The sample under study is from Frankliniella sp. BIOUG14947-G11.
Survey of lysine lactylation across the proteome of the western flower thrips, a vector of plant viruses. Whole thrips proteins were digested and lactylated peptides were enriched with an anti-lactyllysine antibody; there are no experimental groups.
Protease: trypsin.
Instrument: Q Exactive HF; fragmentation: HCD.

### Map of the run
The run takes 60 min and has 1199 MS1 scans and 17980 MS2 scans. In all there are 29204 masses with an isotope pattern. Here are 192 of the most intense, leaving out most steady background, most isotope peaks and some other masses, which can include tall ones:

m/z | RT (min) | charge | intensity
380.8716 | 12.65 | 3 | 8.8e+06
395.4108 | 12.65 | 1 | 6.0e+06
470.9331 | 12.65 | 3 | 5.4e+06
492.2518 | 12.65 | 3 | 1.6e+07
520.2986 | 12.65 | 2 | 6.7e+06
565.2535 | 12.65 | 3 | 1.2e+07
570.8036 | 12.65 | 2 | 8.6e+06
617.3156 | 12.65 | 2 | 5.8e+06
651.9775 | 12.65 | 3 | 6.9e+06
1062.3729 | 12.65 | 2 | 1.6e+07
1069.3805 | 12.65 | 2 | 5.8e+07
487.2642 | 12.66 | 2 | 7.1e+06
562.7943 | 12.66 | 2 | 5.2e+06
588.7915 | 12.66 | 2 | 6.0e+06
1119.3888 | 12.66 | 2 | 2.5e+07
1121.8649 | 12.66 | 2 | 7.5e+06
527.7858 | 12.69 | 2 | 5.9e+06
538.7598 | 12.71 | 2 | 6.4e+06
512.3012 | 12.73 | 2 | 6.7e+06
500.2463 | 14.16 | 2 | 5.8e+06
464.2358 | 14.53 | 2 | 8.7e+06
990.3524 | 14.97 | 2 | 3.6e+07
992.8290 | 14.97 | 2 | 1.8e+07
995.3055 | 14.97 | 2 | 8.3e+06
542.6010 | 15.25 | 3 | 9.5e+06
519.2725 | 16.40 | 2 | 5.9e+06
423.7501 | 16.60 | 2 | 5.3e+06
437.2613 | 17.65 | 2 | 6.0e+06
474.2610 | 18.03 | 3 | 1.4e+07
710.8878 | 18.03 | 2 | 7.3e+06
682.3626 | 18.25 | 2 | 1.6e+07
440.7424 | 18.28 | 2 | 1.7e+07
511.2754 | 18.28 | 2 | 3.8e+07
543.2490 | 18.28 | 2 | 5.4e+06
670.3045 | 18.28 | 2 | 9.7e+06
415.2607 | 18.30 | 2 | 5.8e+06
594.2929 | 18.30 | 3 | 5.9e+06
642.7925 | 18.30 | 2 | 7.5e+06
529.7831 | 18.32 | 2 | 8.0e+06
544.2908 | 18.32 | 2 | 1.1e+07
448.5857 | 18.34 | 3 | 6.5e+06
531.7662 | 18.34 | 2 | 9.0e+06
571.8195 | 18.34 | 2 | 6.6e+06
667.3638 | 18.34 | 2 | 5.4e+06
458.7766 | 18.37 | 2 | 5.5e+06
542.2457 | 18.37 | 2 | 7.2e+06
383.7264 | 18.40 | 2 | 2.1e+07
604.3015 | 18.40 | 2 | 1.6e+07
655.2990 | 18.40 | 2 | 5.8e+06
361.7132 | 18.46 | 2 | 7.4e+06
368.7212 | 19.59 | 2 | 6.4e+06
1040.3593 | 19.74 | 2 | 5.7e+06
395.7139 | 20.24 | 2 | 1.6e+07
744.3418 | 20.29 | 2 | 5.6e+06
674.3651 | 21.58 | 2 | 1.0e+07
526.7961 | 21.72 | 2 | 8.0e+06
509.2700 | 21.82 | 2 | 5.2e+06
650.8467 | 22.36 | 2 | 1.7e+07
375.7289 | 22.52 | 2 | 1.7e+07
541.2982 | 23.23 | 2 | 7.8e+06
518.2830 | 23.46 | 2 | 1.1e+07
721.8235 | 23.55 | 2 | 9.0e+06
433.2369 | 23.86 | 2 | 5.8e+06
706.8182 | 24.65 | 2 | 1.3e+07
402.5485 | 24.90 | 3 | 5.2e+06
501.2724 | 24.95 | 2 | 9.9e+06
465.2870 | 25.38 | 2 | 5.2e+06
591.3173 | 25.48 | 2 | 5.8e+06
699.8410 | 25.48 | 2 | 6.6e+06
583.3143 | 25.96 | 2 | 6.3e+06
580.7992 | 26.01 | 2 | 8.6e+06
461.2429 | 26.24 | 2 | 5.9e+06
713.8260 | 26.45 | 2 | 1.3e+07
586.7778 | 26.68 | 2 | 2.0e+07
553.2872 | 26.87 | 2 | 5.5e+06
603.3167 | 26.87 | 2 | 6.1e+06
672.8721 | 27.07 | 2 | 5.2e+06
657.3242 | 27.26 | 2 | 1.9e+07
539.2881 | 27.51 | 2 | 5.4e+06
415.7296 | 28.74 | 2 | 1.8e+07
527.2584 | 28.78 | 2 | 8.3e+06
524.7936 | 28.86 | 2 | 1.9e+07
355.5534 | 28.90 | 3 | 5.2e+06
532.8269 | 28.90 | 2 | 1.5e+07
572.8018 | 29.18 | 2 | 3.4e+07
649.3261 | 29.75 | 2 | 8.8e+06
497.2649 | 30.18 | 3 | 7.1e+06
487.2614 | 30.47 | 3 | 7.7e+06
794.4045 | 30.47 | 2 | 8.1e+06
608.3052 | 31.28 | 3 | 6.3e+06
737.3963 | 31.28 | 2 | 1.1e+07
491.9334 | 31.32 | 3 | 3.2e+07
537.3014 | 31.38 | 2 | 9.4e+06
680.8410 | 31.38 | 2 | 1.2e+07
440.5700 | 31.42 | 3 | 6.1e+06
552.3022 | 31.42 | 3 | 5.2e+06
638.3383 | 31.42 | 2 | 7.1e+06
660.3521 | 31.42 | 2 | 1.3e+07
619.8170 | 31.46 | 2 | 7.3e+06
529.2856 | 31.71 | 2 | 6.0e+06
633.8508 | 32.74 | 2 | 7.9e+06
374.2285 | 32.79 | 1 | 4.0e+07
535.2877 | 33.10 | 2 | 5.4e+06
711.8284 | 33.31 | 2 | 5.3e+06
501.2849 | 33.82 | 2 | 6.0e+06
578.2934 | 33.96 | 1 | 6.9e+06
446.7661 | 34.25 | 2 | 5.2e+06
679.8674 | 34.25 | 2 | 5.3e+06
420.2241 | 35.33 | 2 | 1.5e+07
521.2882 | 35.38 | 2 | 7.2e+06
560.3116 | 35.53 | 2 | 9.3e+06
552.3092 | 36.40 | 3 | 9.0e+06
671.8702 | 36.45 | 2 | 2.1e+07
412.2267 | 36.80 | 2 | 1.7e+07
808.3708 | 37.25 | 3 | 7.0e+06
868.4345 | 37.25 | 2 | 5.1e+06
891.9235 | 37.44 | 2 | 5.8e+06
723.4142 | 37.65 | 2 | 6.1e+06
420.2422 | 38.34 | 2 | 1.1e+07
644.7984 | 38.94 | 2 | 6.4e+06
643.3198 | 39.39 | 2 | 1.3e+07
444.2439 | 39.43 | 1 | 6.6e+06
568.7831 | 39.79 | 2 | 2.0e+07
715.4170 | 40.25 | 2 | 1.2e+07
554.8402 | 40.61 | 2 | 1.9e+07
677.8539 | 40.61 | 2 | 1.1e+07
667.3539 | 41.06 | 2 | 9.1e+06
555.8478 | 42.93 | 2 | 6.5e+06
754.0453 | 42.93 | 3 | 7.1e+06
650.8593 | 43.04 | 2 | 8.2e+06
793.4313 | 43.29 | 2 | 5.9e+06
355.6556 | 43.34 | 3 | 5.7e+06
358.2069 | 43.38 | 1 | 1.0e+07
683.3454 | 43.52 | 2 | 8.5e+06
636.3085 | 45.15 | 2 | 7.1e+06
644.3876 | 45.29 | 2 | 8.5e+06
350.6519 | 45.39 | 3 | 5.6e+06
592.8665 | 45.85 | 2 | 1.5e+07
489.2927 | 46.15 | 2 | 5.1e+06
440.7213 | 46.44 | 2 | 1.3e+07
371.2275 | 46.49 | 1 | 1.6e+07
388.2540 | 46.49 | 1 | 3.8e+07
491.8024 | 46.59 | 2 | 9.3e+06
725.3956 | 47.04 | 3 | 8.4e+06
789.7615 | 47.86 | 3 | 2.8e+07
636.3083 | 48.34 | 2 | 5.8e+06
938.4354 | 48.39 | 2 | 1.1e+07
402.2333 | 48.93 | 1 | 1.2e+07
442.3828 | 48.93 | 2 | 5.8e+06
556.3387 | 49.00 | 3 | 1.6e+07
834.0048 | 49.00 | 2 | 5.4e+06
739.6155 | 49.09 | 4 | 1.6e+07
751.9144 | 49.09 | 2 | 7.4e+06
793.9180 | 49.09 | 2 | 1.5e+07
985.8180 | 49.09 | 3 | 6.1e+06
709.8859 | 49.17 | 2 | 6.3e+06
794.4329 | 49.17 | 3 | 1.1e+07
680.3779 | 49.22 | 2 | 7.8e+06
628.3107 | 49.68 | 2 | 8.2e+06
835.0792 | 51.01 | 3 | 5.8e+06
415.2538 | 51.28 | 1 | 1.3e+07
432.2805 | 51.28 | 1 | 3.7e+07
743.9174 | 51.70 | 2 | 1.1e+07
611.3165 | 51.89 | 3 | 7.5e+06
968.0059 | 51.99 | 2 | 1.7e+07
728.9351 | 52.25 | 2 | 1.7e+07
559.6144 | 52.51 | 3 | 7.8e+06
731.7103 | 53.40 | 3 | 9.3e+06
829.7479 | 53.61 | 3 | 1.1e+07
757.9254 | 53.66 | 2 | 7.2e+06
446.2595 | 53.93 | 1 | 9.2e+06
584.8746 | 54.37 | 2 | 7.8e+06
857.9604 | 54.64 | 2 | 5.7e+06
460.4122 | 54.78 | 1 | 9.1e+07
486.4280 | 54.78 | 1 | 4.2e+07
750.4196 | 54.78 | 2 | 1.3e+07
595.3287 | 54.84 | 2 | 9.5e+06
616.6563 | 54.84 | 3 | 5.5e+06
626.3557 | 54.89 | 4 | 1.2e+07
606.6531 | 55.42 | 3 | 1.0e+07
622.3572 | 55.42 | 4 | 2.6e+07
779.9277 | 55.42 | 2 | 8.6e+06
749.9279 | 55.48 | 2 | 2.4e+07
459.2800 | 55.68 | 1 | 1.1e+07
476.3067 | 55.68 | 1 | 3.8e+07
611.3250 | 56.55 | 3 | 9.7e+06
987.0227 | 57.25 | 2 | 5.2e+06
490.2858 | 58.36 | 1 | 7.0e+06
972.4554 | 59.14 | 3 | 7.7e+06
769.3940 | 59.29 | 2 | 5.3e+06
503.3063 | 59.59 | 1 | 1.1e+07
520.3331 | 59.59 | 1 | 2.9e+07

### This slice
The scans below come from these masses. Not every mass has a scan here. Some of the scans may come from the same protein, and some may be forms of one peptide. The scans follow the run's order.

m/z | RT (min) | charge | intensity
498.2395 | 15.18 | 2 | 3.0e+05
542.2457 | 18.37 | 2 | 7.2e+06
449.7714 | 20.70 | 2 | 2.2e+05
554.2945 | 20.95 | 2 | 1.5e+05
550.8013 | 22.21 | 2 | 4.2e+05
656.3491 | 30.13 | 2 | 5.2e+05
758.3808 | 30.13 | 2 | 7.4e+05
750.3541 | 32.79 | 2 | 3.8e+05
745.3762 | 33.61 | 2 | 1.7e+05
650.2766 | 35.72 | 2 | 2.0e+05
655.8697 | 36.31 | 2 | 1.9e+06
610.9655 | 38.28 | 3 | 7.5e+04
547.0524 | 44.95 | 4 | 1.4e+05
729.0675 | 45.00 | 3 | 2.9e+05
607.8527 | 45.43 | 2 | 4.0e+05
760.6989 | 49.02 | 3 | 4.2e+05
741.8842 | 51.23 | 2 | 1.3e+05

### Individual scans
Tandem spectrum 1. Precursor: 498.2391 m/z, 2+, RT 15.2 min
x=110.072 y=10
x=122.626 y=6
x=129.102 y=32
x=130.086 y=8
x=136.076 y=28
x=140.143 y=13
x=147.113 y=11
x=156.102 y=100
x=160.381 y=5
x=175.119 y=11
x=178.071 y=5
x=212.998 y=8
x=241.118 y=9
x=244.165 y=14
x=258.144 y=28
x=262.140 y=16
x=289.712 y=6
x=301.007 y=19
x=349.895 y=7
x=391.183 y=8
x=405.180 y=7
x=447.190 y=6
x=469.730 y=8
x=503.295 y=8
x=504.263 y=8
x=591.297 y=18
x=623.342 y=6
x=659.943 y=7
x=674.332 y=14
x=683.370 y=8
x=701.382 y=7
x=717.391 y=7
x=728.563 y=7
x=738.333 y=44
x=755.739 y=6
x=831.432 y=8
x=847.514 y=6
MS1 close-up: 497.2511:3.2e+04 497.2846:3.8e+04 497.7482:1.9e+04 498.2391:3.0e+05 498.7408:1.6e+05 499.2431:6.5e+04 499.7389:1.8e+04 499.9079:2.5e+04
Annotated peaks: {"147.11": "y1 +K", "262.14": "y2 +D", "391.18": "y3 +E", "504.26": "y4 +I", "591.30": "y5 +S", "738.33": "y6 +M[+15.9949]", "469.73": "y7^2+ +K[+72.0211]", "258.14": "b2 +GK[+72.0211]", "405.18": "b3 +M[+15.9949]", "129.10": "y1-18", "130.09": "y1-17", "674.33": "y6-64", "241.12": "b2-17"}
Candidate: GK[+72.0211]M[+15.9949]SIEDK (90%)

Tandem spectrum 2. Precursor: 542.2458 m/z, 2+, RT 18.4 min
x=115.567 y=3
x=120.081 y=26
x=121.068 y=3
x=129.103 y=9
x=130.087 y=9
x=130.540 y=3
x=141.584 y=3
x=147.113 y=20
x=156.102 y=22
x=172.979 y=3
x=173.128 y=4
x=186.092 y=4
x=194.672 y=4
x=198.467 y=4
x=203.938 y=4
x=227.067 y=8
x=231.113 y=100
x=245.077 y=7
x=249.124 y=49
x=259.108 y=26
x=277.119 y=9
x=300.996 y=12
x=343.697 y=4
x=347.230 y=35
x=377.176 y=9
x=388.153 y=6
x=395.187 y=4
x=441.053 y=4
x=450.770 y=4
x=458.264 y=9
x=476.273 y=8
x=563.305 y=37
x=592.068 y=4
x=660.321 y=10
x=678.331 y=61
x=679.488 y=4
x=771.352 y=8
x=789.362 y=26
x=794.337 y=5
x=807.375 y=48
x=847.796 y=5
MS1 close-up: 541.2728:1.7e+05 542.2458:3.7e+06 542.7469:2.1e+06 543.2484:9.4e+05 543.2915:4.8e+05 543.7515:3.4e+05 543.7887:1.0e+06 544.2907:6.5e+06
Annotated peaks: {"147.11": "y1 +K", "347.23": "y2 +K[+72.0211]", "476.27": "y3 +E", "563.31": "y4 +S", "678.33": "y5 +D", "807.38": "y6 +E", "277.12": "b2 +EF", "129.10": "y1-18", "130.09": "y1-17", "458.26": "y3-18", "660.32": "y5-18", "789.36": "y6-18", "395.19": "y6-18^2+", "259.11": "b2-18", "388.15": "b3-18", "249.12": "a2", "227.07": "internal-ED-18", "245.08": "internal-ED", "120.08": "imm F"}
Candidate: EFEDSEK[+72.0211]K (90%)

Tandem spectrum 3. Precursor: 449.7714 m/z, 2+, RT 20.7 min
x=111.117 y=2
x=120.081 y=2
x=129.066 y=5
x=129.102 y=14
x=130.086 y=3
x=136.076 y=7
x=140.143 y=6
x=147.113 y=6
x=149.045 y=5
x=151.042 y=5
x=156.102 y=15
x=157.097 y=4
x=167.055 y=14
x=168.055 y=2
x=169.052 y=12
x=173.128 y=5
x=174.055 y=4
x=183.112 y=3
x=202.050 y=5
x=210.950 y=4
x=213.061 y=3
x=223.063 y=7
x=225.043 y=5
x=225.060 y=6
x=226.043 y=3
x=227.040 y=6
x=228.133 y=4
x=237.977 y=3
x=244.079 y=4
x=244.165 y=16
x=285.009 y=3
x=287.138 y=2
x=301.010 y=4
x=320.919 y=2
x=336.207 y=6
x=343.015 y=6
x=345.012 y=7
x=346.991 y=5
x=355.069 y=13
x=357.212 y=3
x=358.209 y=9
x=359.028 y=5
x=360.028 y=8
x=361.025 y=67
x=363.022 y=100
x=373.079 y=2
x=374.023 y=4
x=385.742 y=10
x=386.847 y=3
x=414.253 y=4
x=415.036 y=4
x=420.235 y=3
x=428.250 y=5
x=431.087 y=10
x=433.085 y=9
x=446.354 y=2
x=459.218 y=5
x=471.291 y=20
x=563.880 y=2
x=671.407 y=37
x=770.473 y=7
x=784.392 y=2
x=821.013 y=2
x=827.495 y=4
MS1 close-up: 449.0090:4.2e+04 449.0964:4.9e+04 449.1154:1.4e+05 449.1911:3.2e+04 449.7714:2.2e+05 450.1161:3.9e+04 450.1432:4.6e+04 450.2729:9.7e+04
Annotated peaks: {"147.11": "y1 +K", "244.17": "y2 +P", "358.21": "y3 +N", "471.29": "y4 +I", "671.41": "y5 +K[+72.0211]", "336.21": "y5^2+", "770.47": "y6 +V", "385.74": "y6^2+", "827.50": "y7 +G", "414.25": "y7^2+", "129.07": "b2 +AG", "228.13": "b3 +V", "428.25": "b4 +K[+72.0211]", "129.10": "y1-18", "130.09": "y1-17", "357.21": "internal-GVK[+72.0211]"}
Candidate: AGVK[+72.0211]INPK (90%)

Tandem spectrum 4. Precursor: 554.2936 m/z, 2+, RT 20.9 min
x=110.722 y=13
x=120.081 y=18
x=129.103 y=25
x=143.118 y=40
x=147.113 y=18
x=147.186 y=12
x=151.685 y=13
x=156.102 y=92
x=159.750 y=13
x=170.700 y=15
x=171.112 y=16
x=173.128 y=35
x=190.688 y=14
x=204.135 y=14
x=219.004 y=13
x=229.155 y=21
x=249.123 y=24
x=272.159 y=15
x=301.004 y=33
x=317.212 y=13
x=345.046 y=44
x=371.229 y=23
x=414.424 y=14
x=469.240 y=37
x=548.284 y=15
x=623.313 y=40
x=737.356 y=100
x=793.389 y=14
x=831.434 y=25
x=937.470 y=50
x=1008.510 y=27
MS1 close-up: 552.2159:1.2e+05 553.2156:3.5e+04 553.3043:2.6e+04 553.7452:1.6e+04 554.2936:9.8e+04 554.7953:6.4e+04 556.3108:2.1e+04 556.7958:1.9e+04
Annotated peaks: {"147.11": "y1 +K", "204.14": "y2 +G", "623.31": "y7", "737.36": "y8 +N", "937.47": "y9 +K[+72.0211]", "469.24": "y9^2+", "1008.51": "y10 +A", "171.11": "b2 +VA", "371.23": "b3 +K[+72.0211]", "129.10": "y1-18", "548.28": "y6-18", "143.12": "a2", "272.16": "internal-AK[+72.0211]", "120.08": "imm F"}
Candidate: VAK[+72.0211]NGGFSAGK (90%)

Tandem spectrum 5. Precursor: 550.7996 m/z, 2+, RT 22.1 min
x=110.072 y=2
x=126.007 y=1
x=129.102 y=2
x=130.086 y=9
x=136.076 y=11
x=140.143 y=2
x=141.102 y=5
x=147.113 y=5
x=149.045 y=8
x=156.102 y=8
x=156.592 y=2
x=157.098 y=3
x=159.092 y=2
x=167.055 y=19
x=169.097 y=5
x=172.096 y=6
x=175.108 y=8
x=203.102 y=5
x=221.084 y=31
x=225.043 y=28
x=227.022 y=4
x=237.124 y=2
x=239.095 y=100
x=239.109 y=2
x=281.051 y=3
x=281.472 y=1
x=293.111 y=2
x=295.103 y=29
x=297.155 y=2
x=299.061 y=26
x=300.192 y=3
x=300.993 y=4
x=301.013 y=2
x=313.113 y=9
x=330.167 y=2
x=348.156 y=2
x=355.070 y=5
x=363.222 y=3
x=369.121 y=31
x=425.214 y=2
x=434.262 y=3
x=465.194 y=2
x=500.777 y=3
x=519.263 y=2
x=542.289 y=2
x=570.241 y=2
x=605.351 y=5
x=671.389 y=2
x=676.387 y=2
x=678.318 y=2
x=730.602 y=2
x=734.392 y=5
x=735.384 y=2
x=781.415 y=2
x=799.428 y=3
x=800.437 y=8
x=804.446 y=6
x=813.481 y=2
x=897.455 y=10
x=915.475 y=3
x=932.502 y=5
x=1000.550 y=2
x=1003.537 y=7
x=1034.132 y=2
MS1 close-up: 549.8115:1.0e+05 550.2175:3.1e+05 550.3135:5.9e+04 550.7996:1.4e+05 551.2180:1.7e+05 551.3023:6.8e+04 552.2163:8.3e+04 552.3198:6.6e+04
Annotated peaks: {"147.11": "y1 +K", "434.26": "y4 +SSI", "676.39": "y6 +EI", "804.45": "y7 +Q", "932.50": "y8 +Q", "1003.54": "y9 +A", "169.10": "b2 +PA", "297.16": "b3 +Q", "425.21": "b4 +Q", "129.10": "y1-18", "130.09": "y1-17", "915.48": "y8-17", "141.10": "a2", "542.29": "precursor-17^2+"}
Candidate: PAQQEISSIK (90%)

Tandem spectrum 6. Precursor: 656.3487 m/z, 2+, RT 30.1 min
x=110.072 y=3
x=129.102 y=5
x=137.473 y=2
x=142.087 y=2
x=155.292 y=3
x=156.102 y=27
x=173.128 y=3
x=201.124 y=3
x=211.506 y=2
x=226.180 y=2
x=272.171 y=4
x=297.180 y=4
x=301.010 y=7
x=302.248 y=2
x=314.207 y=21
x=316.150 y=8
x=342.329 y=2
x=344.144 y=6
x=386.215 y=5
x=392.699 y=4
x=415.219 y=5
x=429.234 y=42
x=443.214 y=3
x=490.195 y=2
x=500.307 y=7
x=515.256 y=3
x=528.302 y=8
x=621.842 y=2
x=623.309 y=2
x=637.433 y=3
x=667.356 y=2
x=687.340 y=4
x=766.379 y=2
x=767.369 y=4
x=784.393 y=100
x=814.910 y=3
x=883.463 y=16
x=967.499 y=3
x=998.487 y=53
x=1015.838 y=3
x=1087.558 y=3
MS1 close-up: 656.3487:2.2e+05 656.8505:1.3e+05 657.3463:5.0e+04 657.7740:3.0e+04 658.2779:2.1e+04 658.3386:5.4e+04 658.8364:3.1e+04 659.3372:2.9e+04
Annotated peaks: {"272.17": "y2 +PR", "386.22": "y3 +N", "515.26": "y4 +E", "687.34": "y6 +TA", "784.39": "y7 +P", "392.70": "y7^2+", "883.46": "y8 +V", "998.49": "y9 +D", "314.21": "b2 +LK[+72.0211]", "429.23": "b3 +D", "528.30": "b4 +V", "766.38": "y7-18", "767.37": "y7-17", "297.18": "b2-17", "500.31": "a4", "316.15": "internal-K[+72.0211]D", "415.22": "internal-K[+72.0211]DV"}
Candidate: LK[+72.0211]DVPTAENPR (90%)

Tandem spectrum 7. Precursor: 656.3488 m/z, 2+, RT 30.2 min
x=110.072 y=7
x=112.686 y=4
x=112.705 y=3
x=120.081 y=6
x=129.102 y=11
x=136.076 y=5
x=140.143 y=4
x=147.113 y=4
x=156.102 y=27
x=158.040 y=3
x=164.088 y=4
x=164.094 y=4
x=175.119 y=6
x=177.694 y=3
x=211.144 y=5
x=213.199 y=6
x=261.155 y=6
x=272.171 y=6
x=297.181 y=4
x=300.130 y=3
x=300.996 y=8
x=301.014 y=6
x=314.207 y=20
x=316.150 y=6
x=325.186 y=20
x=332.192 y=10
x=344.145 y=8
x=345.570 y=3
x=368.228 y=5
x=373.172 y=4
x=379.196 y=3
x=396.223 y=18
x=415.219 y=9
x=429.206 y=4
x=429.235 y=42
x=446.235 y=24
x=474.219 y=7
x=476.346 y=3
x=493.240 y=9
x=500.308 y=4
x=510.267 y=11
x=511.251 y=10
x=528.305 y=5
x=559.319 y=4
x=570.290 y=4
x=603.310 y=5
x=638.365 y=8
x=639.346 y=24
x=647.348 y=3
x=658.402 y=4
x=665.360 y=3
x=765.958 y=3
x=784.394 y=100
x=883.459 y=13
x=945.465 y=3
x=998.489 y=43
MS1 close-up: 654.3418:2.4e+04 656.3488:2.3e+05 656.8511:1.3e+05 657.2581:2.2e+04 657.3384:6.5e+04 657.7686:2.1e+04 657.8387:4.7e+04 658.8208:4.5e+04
Same precursor as scan 6 and at about the same time. The peaks in common include scan 6's b2, b3, b4, y2, y7, y8 and y9.
Annotated peaks: {"175.12": "y1 +R", "272.17": "y2 +P", "784.39": "y7", "883.46": "y8 +V", "998.49": "y9 +D", "314.21": "b2 +LK[+72.0211]", "429.24": "b3 +D", "528.31": "b4 +V", "297.18": "b2-17", "500.31": "a4", "647.35": "precursor-18^2+", "316.15": "internal-K[+72.0211]D", "415.22": "internal-K[+72.0211]DV"}
Candidate: LK[+72.0211]DVPTAENPR (90%)

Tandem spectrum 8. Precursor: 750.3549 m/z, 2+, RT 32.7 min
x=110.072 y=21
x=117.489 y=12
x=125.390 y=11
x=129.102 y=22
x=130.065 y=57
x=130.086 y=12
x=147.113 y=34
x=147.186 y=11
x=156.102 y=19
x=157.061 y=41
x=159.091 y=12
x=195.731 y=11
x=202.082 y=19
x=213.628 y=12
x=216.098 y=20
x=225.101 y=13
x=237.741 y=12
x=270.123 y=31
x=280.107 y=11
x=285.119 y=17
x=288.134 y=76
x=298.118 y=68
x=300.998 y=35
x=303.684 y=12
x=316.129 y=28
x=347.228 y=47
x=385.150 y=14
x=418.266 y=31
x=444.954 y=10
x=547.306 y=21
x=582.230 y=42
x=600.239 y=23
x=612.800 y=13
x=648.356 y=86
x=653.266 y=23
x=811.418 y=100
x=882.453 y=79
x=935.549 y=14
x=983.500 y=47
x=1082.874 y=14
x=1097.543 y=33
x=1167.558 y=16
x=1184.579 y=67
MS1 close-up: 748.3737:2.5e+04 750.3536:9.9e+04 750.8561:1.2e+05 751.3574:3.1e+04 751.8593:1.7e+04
Annotated peaks: {"147.11": "y1 +K", "347.23": "y2 +K[+72.0211]", "418.27": "y3 +A", "547.31": "y4 +E", "648.36": "y5 +T", "811.42": "y6 +Y", "882.45": "y7 +A", "983.50": "y8 +T", "1097.54": "y9 +N", "1184.58": "y10 +S", "316.13": "b2 +EW", "129.10": "y1-18", "130.09": "y1-17", "1167.56": "y10-17", "298.12": "b2-18", "385.15": "b3-18", "600.24": "b5-18", "288.13": "a2", "202.08": "internal-SN", "216.10": "internal-NT", "159.09": "imm W"}
Candidate: EWSNTAYTEAK[+72.0211]K (90%)

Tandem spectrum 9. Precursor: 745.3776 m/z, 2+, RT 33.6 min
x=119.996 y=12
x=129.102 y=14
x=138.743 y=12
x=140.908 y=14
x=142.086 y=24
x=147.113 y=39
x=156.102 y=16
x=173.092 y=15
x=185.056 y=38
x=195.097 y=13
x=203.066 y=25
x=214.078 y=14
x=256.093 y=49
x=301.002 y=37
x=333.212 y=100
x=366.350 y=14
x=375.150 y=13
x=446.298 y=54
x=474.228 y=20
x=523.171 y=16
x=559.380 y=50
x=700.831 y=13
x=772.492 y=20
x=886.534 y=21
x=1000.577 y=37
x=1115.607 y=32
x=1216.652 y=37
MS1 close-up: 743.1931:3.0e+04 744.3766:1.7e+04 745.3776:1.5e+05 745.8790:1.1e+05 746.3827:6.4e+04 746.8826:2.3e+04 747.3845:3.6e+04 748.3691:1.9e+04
Annotated peaks: {"147.11": "y1 +K", "333.21": "y2 +K[+58.0055]", "446.30": "y3 +I", "559.38": "y4 +L", "772.49": "y6 +NV", "886.53": "y7 +N", "1000.58": "y8 +N", "1115.61": "y9 +D", "1216.65": "y10 +T", "203.07": "b2 +DS", "375.15": "b4 +AT", "129.10": "y1-18", "185.06": "b2-18", "256.09": "b3-18", "173.09": "internal-AT"}
Candidate: DSATDNNNVLIK[+58.0055]K (75%)

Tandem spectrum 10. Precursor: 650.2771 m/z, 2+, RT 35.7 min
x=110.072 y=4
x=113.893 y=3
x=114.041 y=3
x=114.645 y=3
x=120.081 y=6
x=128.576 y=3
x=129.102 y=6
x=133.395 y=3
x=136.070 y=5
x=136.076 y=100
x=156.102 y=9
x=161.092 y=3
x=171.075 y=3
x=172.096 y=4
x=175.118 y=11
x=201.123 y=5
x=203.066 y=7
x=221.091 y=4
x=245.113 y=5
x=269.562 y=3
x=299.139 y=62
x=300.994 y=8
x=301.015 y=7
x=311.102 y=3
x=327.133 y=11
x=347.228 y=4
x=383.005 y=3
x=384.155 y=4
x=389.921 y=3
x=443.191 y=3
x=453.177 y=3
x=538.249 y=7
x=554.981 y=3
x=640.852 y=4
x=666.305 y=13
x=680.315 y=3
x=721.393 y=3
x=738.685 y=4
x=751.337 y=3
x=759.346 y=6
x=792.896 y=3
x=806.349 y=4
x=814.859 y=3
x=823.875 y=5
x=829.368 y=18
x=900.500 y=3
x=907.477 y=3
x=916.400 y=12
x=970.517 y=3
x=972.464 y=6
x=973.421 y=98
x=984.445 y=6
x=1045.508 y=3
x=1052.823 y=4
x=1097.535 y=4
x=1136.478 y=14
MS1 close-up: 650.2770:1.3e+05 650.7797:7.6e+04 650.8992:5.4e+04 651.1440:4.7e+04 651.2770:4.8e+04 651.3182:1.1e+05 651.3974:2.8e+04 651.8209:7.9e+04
Annotated peaks: {"175.12": "y1 +R", "538.25": "y4 +TMM", "666.31": "y5 +Q", "829.37": "y6 +Y", "916.40": "y7 +S", "973.42": "y8 +G", "1136.48": "y9 +Y", "327.13": "b2 +YY", "384.16": "b3 +G", "453.18": "b4-18", "299.14": "a2", "221.09": "internal-YG", "136.08": "imm Y"}
Candidate: YYGSYQTMMR (99%)

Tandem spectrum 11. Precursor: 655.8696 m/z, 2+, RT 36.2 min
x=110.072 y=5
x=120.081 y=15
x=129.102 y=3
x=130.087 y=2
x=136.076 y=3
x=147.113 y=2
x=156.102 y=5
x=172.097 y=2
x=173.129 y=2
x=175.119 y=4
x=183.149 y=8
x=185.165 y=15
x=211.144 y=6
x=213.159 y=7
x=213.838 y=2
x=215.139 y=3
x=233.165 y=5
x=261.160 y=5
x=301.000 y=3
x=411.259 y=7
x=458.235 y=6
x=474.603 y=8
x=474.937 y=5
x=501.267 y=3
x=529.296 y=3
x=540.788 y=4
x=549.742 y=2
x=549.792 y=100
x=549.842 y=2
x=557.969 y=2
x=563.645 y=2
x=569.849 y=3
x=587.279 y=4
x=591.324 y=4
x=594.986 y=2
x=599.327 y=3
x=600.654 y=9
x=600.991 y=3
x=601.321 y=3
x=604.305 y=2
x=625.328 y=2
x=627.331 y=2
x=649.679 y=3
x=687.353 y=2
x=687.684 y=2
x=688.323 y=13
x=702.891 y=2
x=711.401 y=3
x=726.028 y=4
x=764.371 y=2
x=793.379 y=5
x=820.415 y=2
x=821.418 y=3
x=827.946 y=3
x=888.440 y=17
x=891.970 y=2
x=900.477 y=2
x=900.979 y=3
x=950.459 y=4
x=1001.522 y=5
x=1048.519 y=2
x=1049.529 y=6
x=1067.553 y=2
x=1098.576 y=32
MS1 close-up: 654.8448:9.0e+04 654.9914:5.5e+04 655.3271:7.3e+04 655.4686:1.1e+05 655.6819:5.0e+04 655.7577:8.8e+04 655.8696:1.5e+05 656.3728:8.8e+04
Annotated peaks: {"175.12": "y1 +R", "458.24": "y4 +GPE", "587.28": "y5 +E", "688.32": "y6 +T", "888.44": "y7 +K[+72.0211]", "1001.52": "y8 +L", "501.27": "y8^2+", "1098.58": "y9 +P", "549.79": "y9^2+", "599.33": "y10^2+ +V", "213.16": "b2 +IV", "540.79": "y9-18^2+", "185.17": "a2", "183.15": "internal-PL-28", "211.14": "internal-PL", "411.26": "internal-PLK[+72.0211]"}
Candidate: IVPLK[+72.0211]TEGPER (90%)

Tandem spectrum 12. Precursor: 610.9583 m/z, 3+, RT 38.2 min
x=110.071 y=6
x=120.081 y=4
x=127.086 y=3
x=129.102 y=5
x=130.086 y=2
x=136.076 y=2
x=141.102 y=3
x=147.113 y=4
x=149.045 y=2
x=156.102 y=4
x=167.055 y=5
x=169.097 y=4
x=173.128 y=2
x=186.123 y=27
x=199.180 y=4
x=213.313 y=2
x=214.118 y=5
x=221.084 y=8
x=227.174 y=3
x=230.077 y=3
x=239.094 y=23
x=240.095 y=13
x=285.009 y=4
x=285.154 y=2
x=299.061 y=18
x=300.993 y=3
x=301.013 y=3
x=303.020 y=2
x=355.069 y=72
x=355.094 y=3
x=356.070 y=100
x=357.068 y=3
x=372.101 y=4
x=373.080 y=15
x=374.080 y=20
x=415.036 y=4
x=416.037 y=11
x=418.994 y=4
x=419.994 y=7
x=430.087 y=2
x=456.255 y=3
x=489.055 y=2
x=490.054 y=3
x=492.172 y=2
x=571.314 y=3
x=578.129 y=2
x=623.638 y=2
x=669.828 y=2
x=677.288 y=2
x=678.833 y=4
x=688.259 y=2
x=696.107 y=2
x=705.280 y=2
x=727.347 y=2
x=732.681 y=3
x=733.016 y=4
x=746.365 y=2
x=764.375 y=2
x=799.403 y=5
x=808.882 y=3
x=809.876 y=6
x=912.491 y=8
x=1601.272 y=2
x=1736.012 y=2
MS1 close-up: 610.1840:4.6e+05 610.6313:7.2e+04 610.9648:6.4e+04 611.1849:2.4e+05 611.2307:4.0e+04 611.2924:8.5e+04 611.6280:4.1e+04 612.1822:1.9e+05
Annotated peaks: {"147.11": "y1 +K", "456.26": "y4 +TAH", "799.40": "y7 +SQQ", "912.49": "y8 +L", "214.12": "b2 +NV", "705.28": "b6", "129.10": "y1-18", "130.09": "y1-17", "688.26": "b6-17", "186.12": "a2", "677.29": "a6", "110.07": "imm H", "120.08": "imm F"}
Candidate: NVNDFDN[+0.9840]VLSQQTAHK (65%) or NVN[+0.9840]DFDNVLSQQTAHK (10%)

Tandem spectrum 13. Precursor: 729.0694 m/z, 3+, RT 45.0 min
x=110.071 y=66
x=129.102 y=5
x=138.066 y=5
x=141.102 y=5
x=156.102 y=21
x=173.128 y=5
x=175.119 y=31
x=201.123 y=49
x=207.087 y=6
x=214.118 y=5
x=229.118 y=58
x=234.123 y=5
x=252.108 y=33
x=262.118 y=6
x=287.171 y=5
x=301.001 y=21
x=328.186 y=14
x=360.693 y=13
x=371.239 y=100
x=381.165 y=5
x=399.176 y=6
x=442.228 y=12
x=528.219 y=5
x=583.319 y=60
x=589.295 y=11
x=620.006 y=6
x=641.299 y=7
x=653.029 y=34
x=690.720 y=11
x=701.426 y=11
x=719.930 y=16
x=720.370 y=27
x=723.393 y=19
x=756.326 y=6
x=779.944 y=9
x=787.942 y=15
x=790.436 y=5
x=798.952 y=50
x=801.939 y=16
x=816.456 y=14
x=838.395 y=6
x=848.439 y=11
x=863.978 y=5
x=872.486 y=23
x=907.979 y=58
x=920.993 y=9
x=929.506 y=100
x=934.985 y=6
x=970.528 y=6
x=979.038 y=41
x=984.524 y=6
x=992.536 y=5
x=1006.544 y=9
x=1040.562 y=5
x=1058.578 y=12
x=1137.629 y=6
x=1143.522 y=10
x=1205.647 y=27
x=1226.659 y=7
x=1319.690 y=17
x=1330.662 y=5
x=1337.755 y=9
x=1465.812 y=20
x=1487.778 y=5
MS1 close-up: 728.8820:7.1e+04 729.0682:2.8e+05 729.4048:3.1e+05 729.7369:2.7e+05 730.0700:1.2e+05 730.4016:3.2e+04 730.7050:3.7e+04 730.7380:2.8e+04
Annotated peaks: {"175.12": "y1 +R", "371.24": "y3 +PV", "583.32": "y5 +PD", "360.69": "y6^2+ +H", "848.44": "y7 +Q", "798.95": "y13^2+", "872.49": "y14^2+ +F", "929.51": "y15^2+ +N", "620.01": "y15^3+", "979.04": "y16^2+ +V", "653.03": "y16^3+", "690.72": "y17^3+ +L", "229.12": "b2 +DL", "328.19": "b3 +V", "442.23": "b4 +N", "589.30": "b5 +F", "1137.63": "b10", "1337.76": "b11 +K[+72.0211]", "1465.81": "b12 +Q", "801.94": "b13^2+ +H", "907.98": "b15^2+ +PD", "790.44": "y13-17^2+", "863.98": "y14-17^2+", "920.99": "y15-17^2+", "970.53": "y16-17^2+", "201.12": "a2", "723.39": "precursor-17^3+", "214.12": "internal-VN", "234.12": "internal-NF-28", "262.12": "internal-NF", "110.07": "imm H"}
Candidate: DLVNFPRPVVK[+72.0211]QHPDPVR (85%)

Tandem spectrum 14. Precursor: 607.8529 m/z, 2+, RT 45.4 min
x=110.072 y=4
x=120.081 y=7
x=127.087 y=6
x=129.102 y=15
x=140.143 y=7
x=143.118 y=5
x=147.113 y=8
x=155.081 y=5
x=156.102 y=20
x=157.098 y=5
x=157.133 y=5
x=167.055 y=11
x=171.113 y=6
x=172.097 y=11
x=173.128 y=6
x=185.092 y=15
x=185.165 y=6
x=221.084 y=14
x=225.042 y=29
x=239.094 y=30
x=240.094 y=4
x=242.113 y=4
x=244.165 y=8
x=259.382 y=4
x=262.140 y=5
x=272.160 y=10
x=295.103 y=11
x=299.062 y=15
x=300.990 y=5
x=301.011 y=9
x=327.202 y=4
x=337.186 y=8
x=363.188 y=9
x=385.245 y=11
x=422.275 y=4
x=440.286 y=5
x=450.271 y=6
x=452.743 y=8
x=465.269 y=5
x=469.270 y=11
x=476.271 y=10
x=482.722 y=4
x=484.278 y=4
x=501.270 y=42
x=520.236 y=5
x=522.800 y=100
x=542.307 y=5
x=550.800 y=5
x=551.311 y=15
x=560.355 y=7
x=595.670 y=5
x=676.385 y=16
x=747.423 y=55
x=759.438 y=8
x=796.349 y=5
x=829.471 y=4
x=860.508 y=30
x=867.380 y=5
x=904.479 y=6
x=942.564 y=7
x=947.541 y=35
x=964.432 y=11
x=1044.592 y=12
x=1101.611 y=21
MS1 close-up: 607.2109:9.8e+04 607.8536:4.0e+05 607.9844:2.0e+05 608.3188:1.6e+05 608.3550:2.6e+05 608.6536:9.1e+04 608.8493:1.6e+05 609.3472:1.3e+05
Annotated peaks: {"147.11": "y1 +K", "262.14": "y2 +D", "363.19": "y3 +T", "476.27": "y4 +L", "676.39": "y5 +K[+72.0211]", "747.42": "y6 +A", "860.51": "y7 +I", "947.54": "y8 +S", "1044.59": "y9 +P", "522.80": "y9^2+", "1101.61": "y10 +G", "551.31": "y10^2+", "171.11": "b2 +LG", "129.10": "y1-18", "465.27": "y8-18^2+", "542.31": "y10-18^2+", "337.19": "b4-18", "450.27": "b5-18", "143.12": "a2", "127.09": "internal-GP-28", "155.08": "internal-GP", "157.10": "internal-PS-28", "185.09": "internal-PS", "242.11": "internal-GPS", "244.17": "internal-AK[+72.0211]-28", "272.16": "internal-AK[+72.0211]", "385.25": "internal-IAK[+72.0211]"}
Candidate: LGPSIAK[+72.0211]LTDK (90%)

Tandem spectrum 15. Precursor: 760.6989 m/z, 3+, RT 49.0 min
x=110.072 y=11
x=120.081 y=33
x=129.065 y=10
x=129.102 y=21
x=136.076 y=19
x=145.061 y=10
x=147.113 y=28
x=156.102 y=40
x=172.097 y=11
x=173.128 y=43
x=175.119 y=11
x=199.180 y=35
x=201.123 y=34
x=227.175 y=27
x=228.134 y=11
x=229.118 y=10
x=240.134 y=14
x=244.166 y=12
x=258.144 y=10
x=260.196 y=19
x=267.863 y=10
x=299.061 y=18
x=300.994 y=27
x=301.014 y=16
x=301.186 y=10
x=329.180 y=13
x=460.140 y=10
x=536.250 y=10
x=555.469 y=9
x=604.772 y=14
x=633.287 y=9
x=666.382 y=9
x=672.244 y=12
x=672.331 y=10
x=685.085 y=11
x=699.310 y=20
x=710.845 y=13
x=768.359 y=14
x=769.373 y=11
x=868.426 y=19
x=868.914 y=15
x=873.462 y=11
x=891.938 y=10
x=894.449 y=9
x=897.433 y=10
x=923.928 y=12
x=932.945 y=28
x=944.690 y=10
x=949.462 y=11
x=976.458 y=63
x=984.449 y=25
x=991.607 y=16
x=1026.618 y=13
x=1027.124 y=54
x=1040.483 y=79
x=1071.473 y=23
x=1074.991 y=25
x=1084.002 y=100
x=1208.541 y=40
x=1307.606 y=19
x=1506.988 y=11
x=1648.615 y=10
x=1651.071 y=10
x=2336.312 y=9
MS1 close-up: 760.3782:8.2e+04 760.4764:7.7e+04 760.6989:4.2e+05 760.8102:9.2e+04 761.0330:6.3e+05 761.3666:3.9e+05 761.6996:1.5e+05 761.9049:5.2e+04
Annotated peaks: {"175.12": "y1 +R", "536.25": "y4 +TME", "699.31": "y5 +Y", "984.45": "y8 +GLD", "1071.47": "y9 +S", "1208.54": "y10 +H", "604.77": "y10^2+", "1307.61": "y11 +V", "710.85": "y12^2+ +I", "768.36": "y13^2+ +D", "868.43": "y14^2+ +K[+72.0211]", "932.95": "y15^2+ +E", "976.46": "y16^2+ +S", "1040.48": "y18^2+ +GA", "1084.00": "y19^2+ +S", "201.12": "b2 +IS", "258.14": "b3 +G", "329.18": "b4 +A", "923.93": "y15-18^2+", "1074.99": "y19-18^2+", "240.13": "b3-18", "173.13": "a2", "301.19": "a4", "129.07": "internal-GA", "145.06": "internal-SG", "229.12": "internal-DI", "110.07": "imm H", "136.08": "imm Y"}
Candidate: ISGASEK[+72.0211]DIVHSGLDYTMER (90%)

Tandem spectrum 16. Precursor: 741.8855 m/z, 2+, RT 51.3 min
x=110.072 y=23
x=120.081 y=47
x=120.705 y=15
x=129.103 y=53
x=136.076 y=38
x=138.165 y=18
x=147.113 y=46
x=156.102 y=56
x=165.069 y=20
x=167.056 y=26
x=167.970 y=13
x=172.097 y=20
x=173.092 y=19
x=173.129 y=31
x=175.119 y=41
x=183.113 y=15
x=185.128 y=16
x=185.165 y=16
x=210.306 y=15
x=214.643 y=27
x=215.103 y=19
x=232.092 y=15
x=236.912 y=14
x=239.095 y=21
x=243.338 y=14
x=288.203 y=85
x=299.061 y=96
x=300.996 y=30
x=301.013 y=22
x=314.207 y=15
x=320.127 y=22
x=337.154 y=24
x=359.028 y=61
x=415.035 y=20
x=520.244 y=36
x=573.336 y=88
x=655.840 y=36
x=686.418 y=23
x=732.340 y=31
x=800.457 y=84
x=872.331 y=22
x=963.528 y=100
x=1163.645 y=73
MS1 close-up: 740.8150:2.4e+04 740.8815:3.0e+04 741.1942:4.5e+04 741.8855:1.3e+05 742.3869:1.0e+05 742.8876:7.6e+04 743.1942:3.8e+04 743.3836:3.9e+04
Annotated peaks: {"175.12": "y1 +R", "288.20": "y2 +L", "573.34": "y5 +GLD", "686.42": "y6 +L", "800.46": "y7 +N", "963.53": "y8 +Y", "1163.65": "y9 +K[+72.0211]", "655.84": "y10^2+ +M[+15.9949]", "173.09": "b2 +TA", "320.13": "b3 +M[+15.9949]", "520.24": "b4 +K[+72.0211]", "136.08": "imm Y"}
Candidate: TAM[+15.9949]K[+72.0211]YNLGLDLR (90%)

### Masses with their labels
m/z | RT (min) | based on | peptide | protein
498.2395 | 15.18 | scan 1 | GK[+72.0211]M[+15.9949]SIEDK | glutamate dehydrogenase [NAD(P)(+)] (A0A6J1SX61)
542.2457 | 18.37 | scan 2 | EFEDSEK[+72.0211]K | ATP synthase subunit b (A0A6J1SLY4)
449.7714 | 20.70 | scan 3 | AGVK[+72.0211]INPK | glutamate dehydrogenase [NAD(P)(+)] (A0A6J1SX61)
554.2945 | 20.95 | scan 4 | VAK[+72.0211]NGGFSAGK | glutathione transferase (A0A6J1SUA2)
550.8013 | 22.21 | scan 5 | PAQQEISSIK | a variant or close relative of Allergen Cr-PI-like (A0A6J1S6G5)
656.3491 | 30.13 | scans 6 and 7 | LK[+72.0211]DVPTAENPR | glutamate dehydrogenase [NAD(P)(+)] (A0A6J1SX61)
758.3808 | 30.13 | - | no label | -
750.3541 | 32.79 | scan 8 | EWSNTAYTEAK[+72.0211]K | ATP synthase subunit b (A0A6J1SLY4)
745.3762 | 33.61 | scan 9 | DSATDNNNVLIK[+58.0055]K (uncertain) | a variant or close relative of Allergen Cr-PI-like (A0A6J1S6G5), if the peptide is right
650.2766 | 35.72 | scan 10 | YYGSYQTMMR | a variant or close relative of Allergen Cr-PI-like (A0A6J1S6G5)
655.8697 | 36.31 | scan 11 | IVPLK[+72.0211]TEGPER | ATP synthase subunit b (A0A6J1SLY4)
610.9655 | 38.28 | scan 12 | NVNDFDN[+0.9840]VLSQQTAHK (uncertain) | a variant or close relative of Allergen Cr-PI-like (A0A6J1S6G5), if the peptide is right
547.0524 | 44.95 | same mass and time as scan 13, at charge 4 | DLVNFPRPVVK[+72.0211]QHPDPVR | ATP synthase subunit b (A0A6J1SLY4)
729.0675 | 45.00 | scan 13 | DLVNFPRPVVK[+72.0211]QHPDPVR | ATP synthase subunit b (A0A6J1SLY4)
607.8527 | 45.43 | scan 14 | LGPSIAK[+72.0211]LTDK | ATP synthase subunit b (A0A6J1SLY4)
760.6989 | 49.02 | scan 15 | ISGASEK[+72.0211]DIVHSGLDYTMER | glutamate dehydrogenase [NAD(P)(+)] (A0A6J1SX61)
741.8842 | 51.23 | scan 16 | TAM[+15.9949]K[+72.0211]YNLGLDLR | glutamate dehydrogenase [NAD(P)(+)] (A0A6J1SX61)

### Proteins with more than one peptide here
- Scans 1, 3, 6, 7, 15 and 16: 5 peptides of glutamate dehydrogenase [NAD(P)(+)] (LOC113211330, A0A6J1SX61, Frankliniella occidentalis). These scans cover residues 43-53, 79-86, 172-179, 486-505 and 513-524 of its 546 residues.
- Scans 2, 8, 11, 13 and 14: 5 peptides of ATP synthase subunit b (LOC113208796, A0A6J1SLY4, Frankliniella occidentalis). These scans cover residues 53-81, 142-152, 163-170 and 210-221 of its 276 residues.
- Scans 5 and 10: 2 peptides of Allergen Cr-PI-like (LOC113204018, A0A6J1S6G5, Frankliniella occidentalis) or of its close relatives. Scans 9 and 12 may belong here too.